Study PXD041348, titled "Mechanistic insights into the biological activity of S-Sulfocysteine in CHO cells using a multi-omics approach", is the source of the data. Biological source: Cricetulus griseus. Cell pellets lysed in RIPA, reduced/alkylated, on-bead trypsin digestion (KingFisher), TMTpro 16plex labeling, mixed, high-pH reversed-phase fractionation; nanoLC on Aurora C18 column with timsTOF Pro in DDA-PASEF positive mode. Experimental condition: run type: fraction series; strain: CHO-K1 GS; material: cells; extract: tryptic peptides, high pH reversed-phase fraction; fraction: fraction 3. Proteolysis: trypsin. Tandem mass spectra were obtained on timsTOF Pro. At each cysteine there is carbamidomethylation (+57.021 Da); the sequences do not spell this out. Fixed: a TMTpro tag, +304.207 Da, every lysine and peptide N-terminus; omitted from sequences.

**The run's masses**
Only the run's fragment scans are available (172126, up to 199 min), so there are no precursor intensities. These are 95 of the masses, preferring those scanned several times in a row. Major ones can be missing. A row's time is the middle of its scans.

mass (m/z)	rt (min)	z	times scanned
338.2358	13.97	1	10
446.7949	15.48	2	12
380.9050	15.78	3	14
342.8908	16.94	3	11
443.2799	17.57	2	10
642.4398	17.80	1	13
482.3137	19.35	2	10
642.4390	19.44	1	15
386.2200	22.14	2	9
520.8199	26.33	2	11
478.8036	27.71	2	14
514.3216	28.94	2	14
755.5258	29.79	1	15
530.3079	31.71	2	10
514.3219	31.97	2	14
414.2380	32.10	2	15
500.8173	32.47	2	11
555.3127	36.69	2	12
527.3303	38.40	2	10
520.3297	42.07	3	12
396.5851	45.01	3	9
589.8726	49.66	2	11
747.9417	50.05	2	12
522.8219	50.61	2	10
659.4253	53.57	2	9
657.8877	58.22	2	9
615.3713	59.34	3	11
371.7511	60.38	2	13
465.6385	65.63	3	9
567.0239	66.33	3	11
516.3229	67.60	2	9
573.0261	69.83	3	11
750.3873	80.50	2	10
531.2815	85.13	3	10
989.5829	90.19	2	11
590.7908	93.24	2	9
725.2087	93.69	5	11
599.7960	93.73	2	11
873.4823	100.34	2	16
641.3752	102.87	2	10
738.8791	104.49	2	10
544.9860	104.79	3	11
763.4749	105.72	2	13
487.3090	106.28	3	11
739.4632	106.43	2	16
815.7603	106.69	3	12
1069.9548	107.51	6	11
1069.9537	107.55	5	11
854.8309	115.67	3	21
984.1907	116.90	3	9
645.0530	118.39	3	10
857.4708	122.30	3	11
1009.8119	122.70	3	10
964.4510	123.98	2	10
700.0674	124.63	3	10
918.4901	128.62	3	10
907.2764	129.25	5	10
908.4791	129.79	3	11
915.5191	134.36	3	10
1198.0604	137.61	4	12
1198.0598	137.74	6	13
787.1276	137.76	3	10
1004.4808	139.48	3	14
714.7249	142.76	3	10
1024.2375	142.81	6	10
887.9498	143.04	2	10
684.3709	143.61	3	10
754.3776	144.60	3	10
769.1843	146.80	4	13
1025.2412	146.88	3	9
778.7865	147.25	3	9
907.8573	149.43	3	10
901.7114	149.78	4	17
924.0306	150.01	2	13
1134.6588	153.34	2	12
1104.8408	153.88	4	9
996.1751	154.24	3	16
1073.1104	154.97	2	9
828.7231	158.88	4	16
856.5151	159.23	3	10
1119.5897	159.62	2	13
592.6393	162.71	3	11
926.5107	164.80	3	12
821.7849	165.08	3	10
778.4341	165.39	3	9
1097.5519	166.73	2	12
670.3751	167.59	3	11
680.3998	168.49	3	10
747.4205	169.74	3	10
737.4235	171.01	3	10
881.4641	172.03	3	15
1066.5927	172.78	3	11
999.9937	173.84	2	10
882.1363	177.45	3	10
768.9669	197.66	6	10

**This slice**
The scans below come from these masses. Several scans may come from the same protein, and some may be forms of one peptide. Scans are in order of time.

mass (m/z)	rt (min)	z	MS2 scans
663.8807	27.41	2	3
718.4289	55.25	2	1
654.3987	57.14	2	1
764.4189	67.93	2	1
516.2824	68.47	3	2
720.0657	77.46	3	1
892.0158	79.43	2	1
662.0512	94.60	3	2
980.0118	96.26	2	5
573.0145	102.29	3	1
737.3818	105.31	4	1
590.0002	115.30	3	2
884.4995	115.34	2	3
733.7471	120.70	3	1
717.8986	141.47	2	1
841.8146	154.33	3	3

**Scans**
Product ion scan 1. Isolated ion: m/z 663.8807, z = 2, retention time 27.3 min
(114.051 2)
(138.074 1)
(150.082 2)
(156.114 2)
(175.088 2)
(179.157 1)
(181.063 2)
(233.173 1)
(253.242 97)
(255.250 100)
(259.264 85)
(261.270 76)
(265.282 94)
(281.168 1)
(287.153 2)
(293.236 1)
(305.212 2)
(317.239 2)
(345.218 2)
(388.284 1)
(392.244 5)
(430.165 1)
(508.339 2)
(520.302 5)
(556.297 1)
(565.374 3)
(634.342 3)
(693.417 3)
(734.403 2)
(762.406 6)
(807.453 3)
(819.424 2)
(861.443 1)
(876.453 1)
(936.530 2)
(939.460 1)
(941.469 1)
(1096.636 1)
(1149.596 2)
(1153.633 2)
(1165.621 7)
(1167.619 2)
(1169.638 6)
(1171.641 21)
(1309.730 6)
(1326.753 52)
Candidate peptides:
1. SQNQGGK (90%)
From: Glutathione S-transferase (I79_018157, G3I3Y6)
Peak annotations: [(305.21, "cleaved tag"), (392.24, "b(1)"), (508.34, "y(2)"), (520.30, "b(2)"), (634.34, "b(3)"), (693.42, "y(4)"), (734.40, "a(4)"), (762.41, "b(4)"), (807.45, "y(5)"), (819.42, "b(5)"), (876.45, "b(6)"), (1326.75, "precursor")]

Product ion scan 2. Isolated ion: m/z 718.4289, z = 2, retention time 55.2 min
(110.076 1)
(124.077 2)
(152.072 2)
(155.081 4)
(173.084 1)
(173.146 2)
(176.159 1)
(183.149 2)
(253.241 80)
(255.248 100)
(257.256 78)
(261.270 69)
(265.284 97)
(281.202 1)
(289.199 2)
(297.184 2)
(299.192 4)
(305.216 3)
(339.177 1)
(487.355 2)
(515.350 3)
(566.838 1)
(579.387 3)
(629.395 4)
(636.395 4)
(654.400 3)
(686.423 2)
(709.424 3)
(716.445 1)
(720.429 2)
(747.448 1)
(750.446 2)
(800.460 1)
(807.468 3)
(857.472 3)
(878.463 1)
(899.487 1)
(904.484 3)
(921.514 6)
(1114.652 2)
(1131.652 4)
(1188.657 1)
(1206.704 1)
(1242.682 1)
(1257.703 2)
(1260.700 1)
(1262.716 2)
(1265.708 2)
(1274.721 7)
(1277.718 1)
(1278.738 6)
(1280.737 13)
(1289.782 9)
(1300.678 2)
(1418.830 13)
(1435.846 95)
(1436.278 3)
Candidate peptides:
1. PINGNGKQ (85%)
From: Glutathione S-transferase (I79_018157, G3I3Y6)
Peak annotations: [(305.22, "cleaved tag"), (487.36, "a(2)"), (515.35, "b(2)"), (579.39, "y(2)"), (629.40, "b(3)"), (636.40, "y(3)"), (686.42, "b(4)"), (709.42, "precursor-H2O²⁺"), (750.45, "y(4)"), (800.46, "b(5)"), (807.47, "y(5)"), (857.47, "b(6)"), (904.48, "y(6)-NH3"), (921.51, "y(6)"), (1289.78, "b(7)"), (1435.85, "precursor")]

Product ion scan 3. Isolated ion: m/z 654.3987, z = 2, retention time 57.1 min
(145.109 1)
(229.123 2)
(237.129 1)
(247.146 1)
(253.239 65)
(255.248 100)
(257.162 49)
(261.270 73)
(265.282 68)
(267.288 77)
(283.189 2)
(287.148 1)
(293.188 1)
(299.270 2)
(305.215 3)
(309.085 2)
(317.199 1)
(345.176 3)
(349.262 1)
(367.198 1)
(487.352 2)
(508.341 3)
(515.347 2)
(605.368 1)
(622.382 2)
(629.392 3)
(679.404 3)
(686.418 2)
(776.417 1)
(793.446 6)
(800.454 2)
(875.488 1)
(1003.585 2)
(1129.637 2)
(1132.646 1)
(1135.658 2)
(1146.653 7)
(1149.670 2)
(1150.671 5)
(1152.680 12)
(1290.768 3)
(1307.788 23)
Against scan 2, the neutral mass is about 128.06 Da lighter. Recurring here: scan 2's b(2), b(3), b(4) and b(5). Moved by the same mass: scan 2's y(3) to 508.34 (y(2) here), y(4) to 622.38 (y(3) here), y(5) to 679.40 (y(4) here), y(6) to 793.45 (y(5) here).
Candidate peptides:
1. PINGNGK (55%)
From: Glutathione S-transferase (I79_018157, G3I3Y6), if the peptide is right
Peak annotations: [(305.22, "cleaved tag"), (487.35, "a(2)"), (508.34, "y(2)"), (515.35, "b(2)"), (622.38, "y(3)"), (629.39, "b(3)"), (679.40, "y(4)"), (686.42, "b(4)"), (776.42, "y(5)-NH3"), (793.45, "y(5)"), (800.45, "b(5)"), (1307.79, "precursor")]

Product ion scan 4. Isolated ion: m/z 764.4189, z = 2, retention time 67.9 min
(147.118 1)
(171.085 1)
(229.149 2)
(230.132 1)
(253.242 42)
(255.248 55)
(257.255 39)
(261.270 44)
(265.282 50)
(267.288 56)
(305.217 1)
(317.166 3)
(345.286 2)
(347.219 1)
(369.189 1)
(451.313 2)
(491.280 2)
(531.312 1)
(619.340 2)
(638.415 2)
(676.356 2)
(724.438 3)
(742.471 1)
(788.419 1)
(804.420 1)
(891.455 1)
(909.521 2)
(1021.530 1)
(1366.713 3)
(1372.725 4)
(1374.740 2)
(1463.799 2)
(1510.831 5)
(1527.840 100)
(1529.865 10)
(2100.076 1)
Candidate peptides:
1. ADQGQSWK (85%)
From: Glutathione S-transferase (I79_018157, G3I3Y6)
Peak annotations: [(305.22, "cleaved tag"), (451.31, "y(1)"), (491.28, "b(2)"), (619.34, "b(3)"), (676.36, "b(4)"), (724.44, "y(3)"), (804.42, "b(5)"), (891.46, "b(6)"), (909.52, "y(5)"), (1527.84, "precursor")]

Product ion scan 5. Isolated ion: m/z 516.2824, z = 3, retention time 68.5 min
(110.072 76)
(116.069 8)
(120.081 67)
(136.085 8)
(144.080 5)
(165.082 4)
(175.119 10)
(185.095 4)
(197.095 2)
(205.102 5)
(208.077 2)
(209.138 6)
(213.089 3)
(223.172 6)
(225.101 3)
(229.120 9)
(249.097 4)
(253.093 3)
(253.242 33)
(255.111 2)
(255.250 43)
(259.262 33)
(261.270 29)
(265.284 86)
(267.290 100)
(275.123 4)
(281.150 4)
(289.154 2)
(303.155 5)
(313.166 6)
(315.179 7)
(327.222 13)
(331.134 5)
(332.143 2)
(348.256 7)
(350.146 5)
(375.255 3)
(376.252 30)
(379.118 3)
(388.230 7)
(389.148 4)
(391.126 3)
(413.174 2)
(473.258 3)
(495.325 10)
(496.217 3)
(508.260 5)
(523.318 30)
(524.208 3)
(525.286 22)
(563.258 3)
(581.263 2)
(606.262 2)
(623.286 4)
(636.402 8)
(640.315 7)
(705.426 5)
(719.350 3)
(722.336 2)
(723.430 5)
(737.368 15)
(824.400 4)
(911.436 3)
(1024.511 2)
Candidate peptides:
1. AFLSSPDHVNR (99%)
From: Glutathione S-transferase (I79_018157, G3I3Y6)
Peak annotations: [(110.07, "imm. H"), (120.08, "imm. F"), (175.12, "y(1)"), (348.26, "a(1)"), (350.15, "int. PDH"), (376.25, "b(1)"), (388.23, "y(3)"), (495.33, "a(2)"), (508.26, "y(4)-NH3"), (523.32, "b(2)"), (525.29, "y(4)"), (563.26, "int. PDHVN"), (623.29, "y(5)-NH3"), (636.40, "b(3)"), (640.32, "y(5)"), (705.43, "b(4)-H2O"), (719.35, "y(6)-H2O"), (723.43, "b(4)"), (737.37, "y(6)"), (824.40, "y(7)"), (911.44, "y(8)"), (1024.51, "y(9)")]

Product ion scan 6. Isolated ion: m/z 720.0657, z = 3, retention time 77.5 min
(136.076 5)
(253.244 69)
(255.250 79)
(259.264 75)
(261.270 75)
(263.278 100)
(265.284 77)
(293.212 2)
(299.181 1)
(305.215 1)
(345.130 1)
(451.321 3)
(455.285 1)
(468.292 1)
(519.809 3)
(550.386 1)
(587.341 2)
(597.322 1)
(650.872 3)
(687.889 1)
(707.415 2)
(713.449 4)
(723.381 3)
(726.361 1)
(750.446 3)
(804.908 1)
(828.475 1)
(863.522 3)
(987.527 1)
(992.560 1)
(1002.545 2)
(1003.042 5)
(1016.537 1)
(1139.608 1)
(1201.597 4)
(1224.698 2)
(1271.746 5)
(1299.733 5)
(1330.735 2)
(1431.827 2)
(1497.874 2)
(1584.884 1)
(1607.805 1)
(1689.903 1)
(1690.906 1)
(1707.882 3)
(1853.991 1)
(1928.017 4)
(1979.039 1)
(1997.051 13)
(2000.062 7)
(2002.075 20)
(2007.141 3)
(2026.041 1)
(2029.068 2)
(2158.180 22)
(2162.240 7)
Candidate peptides:
1. YEEGKDDYVK (90%)
From: Glutathione S-transferase (I79_018157, G3I3Y6)
Peak annotations: [(136.08, "imm. Y"), (305.22, "cleaved tag"), (451.32, "y(1)"), (550.39, "y(2)"), (597.32, "b(2)"), (713.45, "y(3)"), (723.38, "b(7)²⁺"), (726.36, "b(3)"), (804.91, "b(8)²⁺"), (828.48, "y(4)"), (1330.74, "b(6)"), (1690.91, "y(9)"), (1707.88, "b(9)"), (2158.18, "precursor")]

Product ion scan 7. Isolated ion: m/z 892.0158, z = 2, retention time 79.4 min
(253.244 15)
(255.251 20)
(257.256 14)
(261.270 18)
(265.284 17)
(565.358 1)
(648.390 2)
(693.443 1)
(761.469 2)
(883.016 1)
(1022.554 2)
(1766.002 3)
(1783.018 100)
Candidate peptides:
1. ETLLSQNQGGK (85%)
From: Glutathione S-transferase (I79_018157, G3I3Y6)
Peak annotations: [(565.36, "y(3)"), (648.39, "b(3)"), (761.47, "b(4)"), (883.02, "precursor-H2O²⁺"), (1022.55, "y(7)"), (1783.02, "precursor")]

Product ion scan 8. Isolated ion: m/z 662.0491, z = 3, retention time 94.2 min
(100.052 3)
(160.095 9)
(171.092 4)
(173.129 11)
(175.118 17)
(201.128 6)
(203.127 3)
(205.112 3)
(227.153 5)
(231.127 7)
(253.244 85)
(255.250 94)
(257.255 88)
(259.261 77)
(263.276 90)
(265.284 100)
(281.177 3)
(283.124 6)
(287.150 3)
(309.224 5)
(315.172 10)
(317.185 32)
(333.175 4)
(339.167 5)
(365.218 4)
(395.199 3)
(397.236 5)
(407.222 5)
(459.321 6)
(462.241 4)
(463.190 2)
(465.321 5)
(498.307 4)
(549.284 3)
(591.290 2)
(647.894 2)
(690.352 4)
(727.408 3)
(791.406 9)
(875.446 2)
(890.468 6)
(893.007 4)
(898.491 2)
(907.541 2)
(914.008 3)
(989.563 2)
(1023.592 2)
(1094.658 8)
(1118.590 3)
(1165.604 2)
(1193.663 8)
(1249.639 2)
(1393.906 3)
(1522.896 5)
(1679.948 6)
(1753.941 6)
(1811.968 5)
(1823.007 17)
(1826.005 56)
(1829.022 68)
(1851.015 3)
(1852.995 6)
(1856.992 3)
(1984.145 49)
Candidate peptides:
1. KEEVVTVETWR (90%)
From: Glutathione S-transferase (I79_018157, G3I3Y6)
Peak annotations: [(175.12, "y(1)"), (462.24, "y(3)"), (498.31, "b(3)²⁺"), (591.29, "y(4)"), (647.89, "b(6)²⁺"), (690.35, "y(5)"), (791.41, "y(6)"), (890.47, "y(7)"), (1094.66, "b(4)"), (1118.59, "y(9)"), (1522.90, "b(8)")]

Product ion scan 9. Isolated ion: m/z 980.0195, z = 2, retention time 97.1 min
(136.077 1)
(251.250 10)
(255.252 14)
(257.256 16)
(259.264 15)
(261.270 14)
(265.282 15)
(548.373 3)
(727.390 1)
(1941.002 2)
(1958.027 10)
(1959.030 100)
Candidate peptides:
1. GTTYYSETGFPK (60%)
From: Tetraspanin (Tspan6, G3H5Y9), if the peptide is right
Peak annotations: [(136.08, "imm. Y"), (548.37, "y(2)"), (727.39, "b(4)"), (1959.03, "precursor")]

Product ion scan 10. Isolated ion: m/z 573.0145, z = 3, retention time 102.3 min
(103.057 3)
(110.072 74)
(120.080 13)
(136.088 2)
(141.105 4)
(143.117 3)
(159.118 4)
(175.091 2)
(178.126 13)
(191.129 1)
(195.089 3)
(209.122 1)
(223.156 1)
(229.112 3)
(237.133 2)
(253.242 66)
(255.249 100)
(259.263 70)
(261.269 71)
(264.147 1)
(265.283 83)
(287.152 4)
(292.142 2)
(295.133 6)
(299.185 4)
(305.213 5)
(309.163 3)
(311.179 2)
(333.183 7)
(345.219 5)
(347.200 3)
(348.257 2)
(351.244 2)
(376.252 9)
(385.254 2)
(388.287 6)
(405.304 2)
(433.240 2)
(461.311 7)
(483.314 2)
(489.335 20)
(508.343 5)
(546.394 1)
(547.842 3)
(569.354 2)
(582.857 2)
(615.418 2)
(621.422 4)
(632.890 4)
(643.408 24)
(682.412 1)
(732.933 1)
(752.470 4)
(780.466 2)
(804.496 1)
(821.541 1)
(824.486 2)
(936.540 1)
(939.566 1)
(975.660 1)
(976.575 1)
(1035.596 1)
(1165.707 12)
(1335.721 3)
Candidate peptides:
1. ALPGHLKPFE (70%)
From: Glutathione S-transferase (I79_018157, G3I3Y6), if the peptide is right
Peak annotations: [(110.07, "imm. H"), (120.08, "imm. F"), (292.14, "int. PGH"), (295.13, "y(2)"), (305.21, "cleaved tag"), (348.26, "a(1)"), (376.25, "b(1)"), (489.34, "b(2)"), (615.42, "a(4)"), (643.41, "b(4)"), (752.47, "a(5)"), (780.47, "b(5)"), (824.49, "y(4)")]

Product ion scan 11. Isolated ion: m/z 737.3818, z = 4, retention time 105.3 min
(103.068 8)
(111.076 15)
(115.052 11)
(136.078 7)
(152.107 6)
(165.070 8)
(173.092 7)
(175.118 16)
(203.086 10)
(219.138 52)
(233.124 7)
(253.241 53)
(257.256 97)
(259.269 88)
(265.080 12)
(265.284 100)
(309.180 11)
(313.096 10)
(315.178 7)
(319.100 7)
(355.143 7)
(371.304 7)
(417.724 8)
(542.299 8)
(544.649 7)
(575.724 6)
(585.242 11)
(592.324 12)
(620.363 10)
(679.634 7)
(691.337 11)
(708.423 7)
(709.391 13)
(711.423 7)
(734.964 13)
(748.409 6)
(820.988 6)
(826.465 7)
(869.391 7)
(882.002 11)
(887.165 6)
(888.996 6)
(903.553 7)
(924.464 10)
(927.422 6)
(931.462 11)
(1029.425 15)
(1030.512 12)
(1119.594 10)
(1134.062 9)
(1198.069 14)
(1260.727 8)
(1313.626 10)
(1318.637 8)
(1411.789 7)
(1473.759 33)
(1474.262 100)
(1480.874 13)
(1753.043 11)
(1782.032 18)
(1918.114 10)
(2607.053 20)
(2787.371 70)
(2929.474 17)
Candidate peptides:
1. SEAVDKIQSTLHCCGVTNYR (90%)
From: Tetraspanin (Tspan6, G3H5Y9)
Peak annotations: [(136.08, "imm. Y"), (175.12, "y(1)"), (592.32, "b(3)"), (869.39, "y(7)"), (882.00, "b(11)-H2O²⁺"), (1029.43, "y(8)"), (1119.59, "b(14)²⁺"), (1473.76, "precursor²⁺"), (1474.26, "precursor²⁺ isotope"), (1918.11, "b(12)")]

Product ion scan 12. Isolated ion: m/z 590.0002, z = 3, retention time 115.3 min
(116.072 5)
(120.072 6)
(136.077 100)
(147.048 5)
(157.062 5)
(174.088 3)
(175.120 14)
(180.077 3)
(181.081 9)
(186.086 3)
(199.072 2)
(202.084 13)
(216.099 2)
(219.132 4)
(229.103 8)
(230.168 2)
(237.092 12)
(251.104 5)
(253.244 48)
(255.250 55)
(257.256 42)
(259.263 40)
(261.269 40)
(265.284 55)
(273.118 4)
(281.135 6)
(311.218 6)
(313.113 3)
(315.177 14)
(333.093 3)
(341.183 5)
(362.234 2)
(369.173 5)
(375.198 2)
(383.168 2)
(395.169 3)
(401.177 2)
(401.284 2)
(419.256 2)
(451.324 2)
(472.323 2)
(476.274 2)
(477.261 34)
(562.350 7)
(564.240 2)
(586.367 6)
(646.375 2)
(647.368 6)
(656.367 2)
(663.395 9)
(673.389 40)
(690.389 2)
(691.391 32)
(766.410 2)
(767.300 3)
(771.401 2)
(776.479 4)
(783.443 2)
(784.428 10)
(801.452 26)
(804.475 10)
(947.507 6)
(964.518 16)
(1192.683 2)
Candidate peptides:
1. GDLTLYQSNAILR (85%)
2. GDITLYQSNAILR (15%)
From: Glutathione S-transferase (I79_018157, G3I3Y6)
Peak annotations for the leading candidate: [(136.08, "imm. Y"), (175.12, "y(1)"), (186.09, "int. NA"), (216.10, "int. QS"), (273.12, "int. SNA"), (362.23, "b(1)"), (401.18, "int. QSNA"), (401.28, "y(3)"), (472.32, "y(4)"), (477.26, "b(2)"), (562.35, "a(3)"), (586.37, "y(5)"), (646.38, "y(11)²⁺"), (656.37, "y(6)-NH3"), (663.40, "a(4)"), (673.39, "y(6)"), (691.39, "b(4)"), (776.48, "a(5)"), (783.44, "y(7)-H2O"), (784.43, "y(7)-NH3"), (801.45, "y(7)"), (804.48, "b(5)"), (964.52, "y(8)")]

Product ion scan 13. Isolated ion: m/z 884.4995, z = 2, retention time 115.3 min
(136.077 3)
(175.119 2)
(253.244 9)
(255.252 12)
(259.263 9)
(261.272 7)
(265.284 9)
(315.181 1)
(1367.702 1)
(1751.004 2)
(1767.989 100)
Candidate peptides:
1. GDLTLYQSNAILR (50%)
2. GDITLYQSNAILR (10%)
From: Glutathione S-transferase (I79_018157, G3I3Y6), if the peptide is right
Peak annotations for the leading candidate: [(136.08, "imm. Y"), (175.12, "y(1)"), (1367.70, "b(10)"), (1767.99, "precursor")]

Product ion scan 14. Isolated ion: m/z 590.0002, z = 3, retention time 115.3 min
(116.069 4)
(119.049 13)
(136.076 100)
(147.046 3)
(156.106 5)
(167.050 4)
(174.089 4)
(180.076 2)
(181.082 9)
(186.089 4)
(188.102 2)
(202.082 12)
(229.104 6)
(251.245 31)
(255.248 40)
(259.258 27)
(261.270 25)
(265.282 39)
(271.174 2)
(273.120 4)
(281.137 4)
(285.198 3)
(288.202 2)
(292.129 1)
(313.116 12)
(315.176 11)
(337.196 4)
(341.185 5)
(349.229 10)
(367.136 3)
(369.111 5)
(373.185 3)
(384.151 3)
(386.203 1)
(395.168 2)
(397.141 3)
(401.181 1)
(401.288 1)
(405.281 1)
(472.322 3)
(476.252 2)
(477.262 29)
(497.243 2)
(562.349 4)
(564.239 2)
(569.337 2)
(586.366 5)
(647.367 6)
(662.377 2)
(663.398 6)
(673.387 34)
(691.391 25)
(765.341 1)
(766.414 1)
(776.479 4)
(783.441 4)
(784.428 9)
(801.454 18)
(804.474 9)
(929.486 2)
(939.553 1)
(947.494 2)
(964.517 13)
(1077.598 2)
Same precursor as scan 12 and at about the same time. Recurring here: scan 12's b(2), b(4), b(5), y(3), y(4), y(5), y(7) and y(8).
Candidate peptides:
1. GDLTLYQSNAILR (85%)
2. GDITLYQSNAILR (15%)
From: Glutathione S-transferase (I79_018157, G3I3Y6)
Peak annotations for the leading candidate: [(136.08, "imm. Y"), (202.08, "int. SN"), (271.17, "y(2)-NH3"), (273.12, "int. SNA"), (288.20, "y(2)"), (292.13, "int. YQ"), (386.20, "int. SNAI"), (401.29, "y(3)"), (472.32, "y(4)"), (477.26, "b(2)"), (562.35, "a(3)"), (569.34, "y(5)-NH3"), (586.37, "y(5)"), (663.40, "a(4)"), (691.39, "b(4)"), (776.48, "a(5)"), (783.44, "y(7)-H2O"), (784.43, "y(7)-NH3"), (801.45, "y(7)"), (804.47, "b(5)"), (947.49, "y(8)-NH3"), (964.52, "y(8)"), (1077.60, "y(9)")]

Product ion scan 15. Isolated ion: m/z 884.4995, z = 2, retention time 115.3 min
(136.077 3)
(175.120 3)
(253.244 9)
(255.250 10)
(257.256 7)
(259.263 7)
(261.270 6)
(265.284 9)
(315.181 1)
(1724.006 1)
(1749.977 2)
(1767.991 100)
Candidate peptides:
1. GDLTLYQSNAILR (50%)
2. GDITLYQSNAILR (10%)
From: Glutathione S-transferase (I79_018157, G3I3Y6), if the peptide is right
Peak annotations for the leading candidate: [(136.08, "imm. Y"), (175.12, "y(1)"), (1767.99, "precursor")]

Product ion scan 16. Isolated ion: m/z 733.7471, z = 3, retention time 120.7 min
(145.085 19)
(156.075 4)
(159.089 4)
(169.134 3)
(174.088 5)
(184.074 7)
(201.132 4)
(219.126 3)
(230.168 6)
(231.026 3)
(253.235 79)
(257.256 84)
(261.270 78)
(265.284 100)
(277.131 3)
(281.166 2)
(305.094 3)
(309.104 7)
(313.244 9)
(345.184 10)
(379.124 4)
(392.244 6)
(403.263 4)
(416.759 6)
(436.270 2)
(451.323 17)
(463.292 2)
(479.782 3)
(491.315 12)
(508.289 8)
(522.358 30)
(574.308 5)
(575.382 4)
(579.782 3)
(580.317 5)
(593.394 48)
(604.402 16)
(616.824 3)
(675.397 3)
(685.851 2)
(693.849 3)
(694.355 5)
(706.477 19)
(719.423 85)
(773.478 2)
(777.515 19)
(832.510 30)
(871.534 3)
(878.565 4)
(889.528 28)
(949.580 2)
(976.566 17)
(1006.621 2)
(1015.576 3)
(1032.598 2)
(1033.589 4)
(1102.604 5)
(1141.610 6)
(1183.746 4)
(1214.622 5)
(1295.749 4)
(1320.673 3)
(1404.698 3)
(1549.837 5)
Candidate peptides:
1. SVLDLGSGCGATAIAAK (99%)
From: Electron transfer flavoprotein beta subunit lysine methyltransferase (Etfbkmt, A0A8C2MGD9)
Peak annotations: [(305.09, "int. SGC"), (392.24, "b(1)"), (451.32, "y(1)"), (491.32, "b(2)"), (522.36, "y(2)"), (575.38, "y(3)-H2O"), (593.39, "y(3)"), (604.40, "b(3)"), (706.48, "y(4)"), (719.42, "b(4)"), (777.52, "y(5)"), (832.51, "b(5)"), (878.57, "y(6)"), (889.53, "b(6)"), (976.57, "b(7)"), (1006.62, "y(8)"), (1015.58, "b(8)-H2O"), (1033.59, "b(8)"), (1404.70, "b(12)-H2O")]

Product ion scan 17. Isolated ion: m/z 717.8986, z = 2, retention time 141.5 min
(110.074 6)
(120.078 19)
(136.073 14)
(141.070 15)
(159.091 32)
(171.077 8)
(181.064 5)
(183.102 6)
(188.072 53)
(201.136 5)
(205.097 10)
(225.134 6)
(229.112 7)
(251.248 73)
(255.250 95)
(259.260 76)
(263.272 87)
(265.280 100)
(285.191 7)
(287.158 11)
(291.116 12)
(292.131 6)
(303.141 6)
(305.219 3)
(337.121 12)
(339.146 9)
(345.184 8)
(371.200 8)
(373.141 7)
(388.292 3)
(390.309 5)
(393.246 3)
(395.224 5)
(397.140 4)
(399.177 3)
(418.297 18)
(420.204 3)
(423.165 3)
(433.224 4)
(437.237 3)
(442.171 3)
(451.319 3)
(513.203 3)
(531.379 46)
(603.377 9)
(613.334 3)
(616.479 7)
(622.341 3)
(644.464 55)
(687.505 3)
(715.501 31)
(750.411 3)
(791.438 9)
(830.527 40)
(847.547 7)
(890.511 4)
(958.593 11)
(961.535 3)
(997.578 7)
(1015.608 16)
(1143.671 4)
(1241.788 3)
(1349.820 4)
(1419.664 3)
Candidate peptides:
1. ILLADQGQSW (99%)
From: Glutathione S-transferase (I79_018157, G3I3Y6)
Peak annotations: [(159.09, "imm. W"), (205.10, "y(1)"), (292.13, "y(2)"), (418.30, "b(1)"), (531.38, "b(2)"), (644.46, "b(3)"), (687.51, "a(4)"), (715.50, "b(4)"), (830.53, "b(5)"), (958.59, "b(6)"), (1015.61, "b(7)"), (1143.67, "b(8)")]

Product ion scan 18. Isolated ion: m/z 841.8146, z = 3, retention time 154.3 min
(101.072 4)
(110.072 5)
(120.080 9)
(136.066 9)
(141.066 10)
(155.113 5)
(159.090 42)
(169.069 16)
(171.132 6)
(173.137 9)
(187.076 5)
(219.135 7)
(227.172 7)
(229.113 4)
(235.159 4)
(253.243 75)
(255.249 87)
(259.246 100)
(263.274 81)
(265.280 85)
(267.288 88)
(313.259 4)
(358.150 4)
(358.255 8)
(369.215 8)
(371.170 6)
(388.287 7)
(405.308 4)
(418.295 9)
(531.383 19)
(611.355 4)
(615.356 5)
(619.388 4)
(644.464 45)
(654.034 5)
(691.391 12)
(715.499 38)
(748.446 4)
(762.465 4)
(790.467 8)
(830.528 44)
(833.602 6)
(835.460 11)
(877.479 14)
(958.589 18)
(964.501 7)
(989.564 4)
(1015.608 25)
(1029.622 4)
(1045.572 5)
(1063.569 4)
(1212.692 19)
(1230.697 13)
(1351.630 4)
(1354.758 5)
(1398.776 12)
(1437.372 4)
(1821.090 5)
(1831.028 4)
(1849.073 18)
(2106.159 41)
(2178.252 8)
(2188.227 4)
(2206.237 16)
Relative to scan 17, the neutral mass is about 1088.64 Da heavier. The peaks in common include that scan's b(1), b(2), b(3), b(4), b(5), b(6) and b(7).
Candidate peptides:
1. ILLADQGQSWKEEVVTV (99%)
From: Glutathione S-transferase (I79_018157, G3I3Y6)
Peak annotations: [(101.07, "imm. Q"), (159.09, "imm. W"), (219.14, "y(2)"), (418.30, "b(1)"), (531.38, "b(2)"), (644.46, "b(3)"), (691.39, "int. KEE"), (715.50, "b(4)"), (830.53, "b(5)"), (835.46, "int. SWKE"), (958.59, "b(6)"), (989.56, "b(12)²⁺"), (1015.61, "b(7)"), (1045.57, "b(13)-NH3²⁺"), (1212.69, "b(9)-H2O"), (1230.70, "b(9)"), (1398.78, "b(10)-H2O"), (1821.09, "a(11)"), (1849.07, "b(11)"), (2106.16, "y(16)"), (2188.23, "b(14)-H2O"), (2206.24, "b(14)")]

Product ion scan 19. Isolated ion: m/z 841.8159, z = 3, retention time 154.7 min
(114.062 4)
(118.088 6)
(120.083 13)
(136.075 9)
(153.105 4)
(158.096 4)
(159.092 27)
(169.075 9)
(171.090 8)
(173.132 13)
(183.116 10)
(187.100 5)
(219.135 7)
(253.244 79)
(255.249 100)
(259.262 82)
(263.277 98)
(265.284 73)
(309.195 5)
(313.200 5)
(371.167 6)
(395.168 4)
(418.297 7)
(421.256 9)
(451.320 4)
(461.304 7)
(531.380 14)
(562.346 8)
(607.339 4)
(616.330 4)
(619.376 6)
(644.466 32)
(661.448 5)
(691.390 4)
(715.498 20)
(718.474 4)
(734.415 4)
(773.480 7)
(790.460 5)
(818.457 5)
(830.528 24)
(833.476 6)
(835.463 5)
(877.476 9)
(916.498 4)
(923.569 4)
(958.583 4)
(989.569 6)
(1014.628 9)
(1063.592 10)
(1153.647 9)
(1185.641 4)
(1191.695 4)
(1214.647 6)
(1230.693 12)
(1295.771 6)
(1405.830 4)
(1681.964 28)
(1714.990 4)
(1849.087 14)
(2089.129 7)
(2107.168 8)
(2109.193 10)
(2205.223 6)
Same precursor as scan 18 and at about the same time. Shared peaks include that scan's b(3), b(4), b(5), b(6), b(9), b(11), b(12)²⁺ and y(2).
Candidate peptides:
1. ILLADQGQSWKEEVVTV (99%)
From: Glutathione S-transferase (I79_018157, G3I3Y6)
Peak annotations: [(118.09, "y(1)"), (159.09, "imm. W"), (219.14, "y(2)"), (418.30, "b(1)"), (531.38, "b(2)"), (644.47, "b(3)"), (691.39, "int. KEE"), (715.50, "b(4)"), (790.46, "int. KEEV"), (830.53, "b(5)"), (835.46, "int. SWKE"), (877.48, "int. WKEE"), (958.58, "b(6)"), (989.57, "b(12)²⁺"), (1230.69, "b(9)"), (1849.09, "b(11)"), (2089.13, "b(13)-H2O"), (2107.17, "b(13)")]

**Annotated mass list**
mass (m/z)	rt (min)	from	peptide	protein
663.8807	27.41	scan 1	SQNQGGK	Glutathione S-transferase (G3I3Y6)
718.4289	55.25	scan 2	PINGNGKQ	Glutathione S-transferase (G3I3Y6)
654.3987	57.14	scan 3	PINGNGK (uncertain)	Glutathione S-transferase (G3I3Y6), if the peptide is right
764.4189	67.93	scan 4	ADQGQSWK	Glutathione S-transferase (G3I3Y6)
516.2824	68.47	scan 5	AFLSSPDHVNR	Glutathione S-transferase (G3I3Y6)
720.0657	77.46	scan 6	YEEGKDDYVK	Glutathione S-transferase (G3I3Y6)
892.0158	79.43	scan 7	ETLLSQNQGGK	Glutathione S-transferase (G3I3Y6)
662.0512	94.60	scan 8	KEEVVTVETWR	Glutathione S-transferase (G3I3Y6)
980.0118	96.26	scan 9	GTTYYSETGFPK (uncertain)	Tspan6, if the peptide is right
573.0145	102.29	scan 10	ALPGHLKPFE (uncertain)	Glutathione S-transferase (G3I3Y6), if the peptide is right
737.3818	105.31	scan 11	SEAVDKIQSTLHCCGVTNYR	Tspan6
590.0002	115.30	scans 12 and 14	GDLTLYQSNAILR	Glutathione S-transferase (G3I3Y6)
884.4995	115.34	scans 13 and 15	GDLTLYQSNAILR (uncertain)	Glutathione S-transferase (G3I3Y6), if the peptide is right
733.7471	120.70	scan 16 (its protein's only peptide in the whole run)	SVLDLGSGCGATAIAAK	Etfbkmt (rests on one peptide)
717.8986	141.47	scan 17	ILLADQGQSW	Glutathione S-transferase (G3I3Y6)
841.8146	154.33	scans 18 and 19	ILLADQGQSWKEEVVTV	Glutathione S-transferase (G3I3Y6)

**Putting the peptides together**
- Scans 1, 2, 4, 5, 6, 7, 8, 12, 14, 17, 18 and 19: 10 peptides of Glutathione S-transferase (I79_018157, G3I3Y6). These scans cover residues 31-51, 70-82, 123-132, 142-152 and 203-221 of its 221 residues. Scans 3, 10, 13 and 15 may belong here too.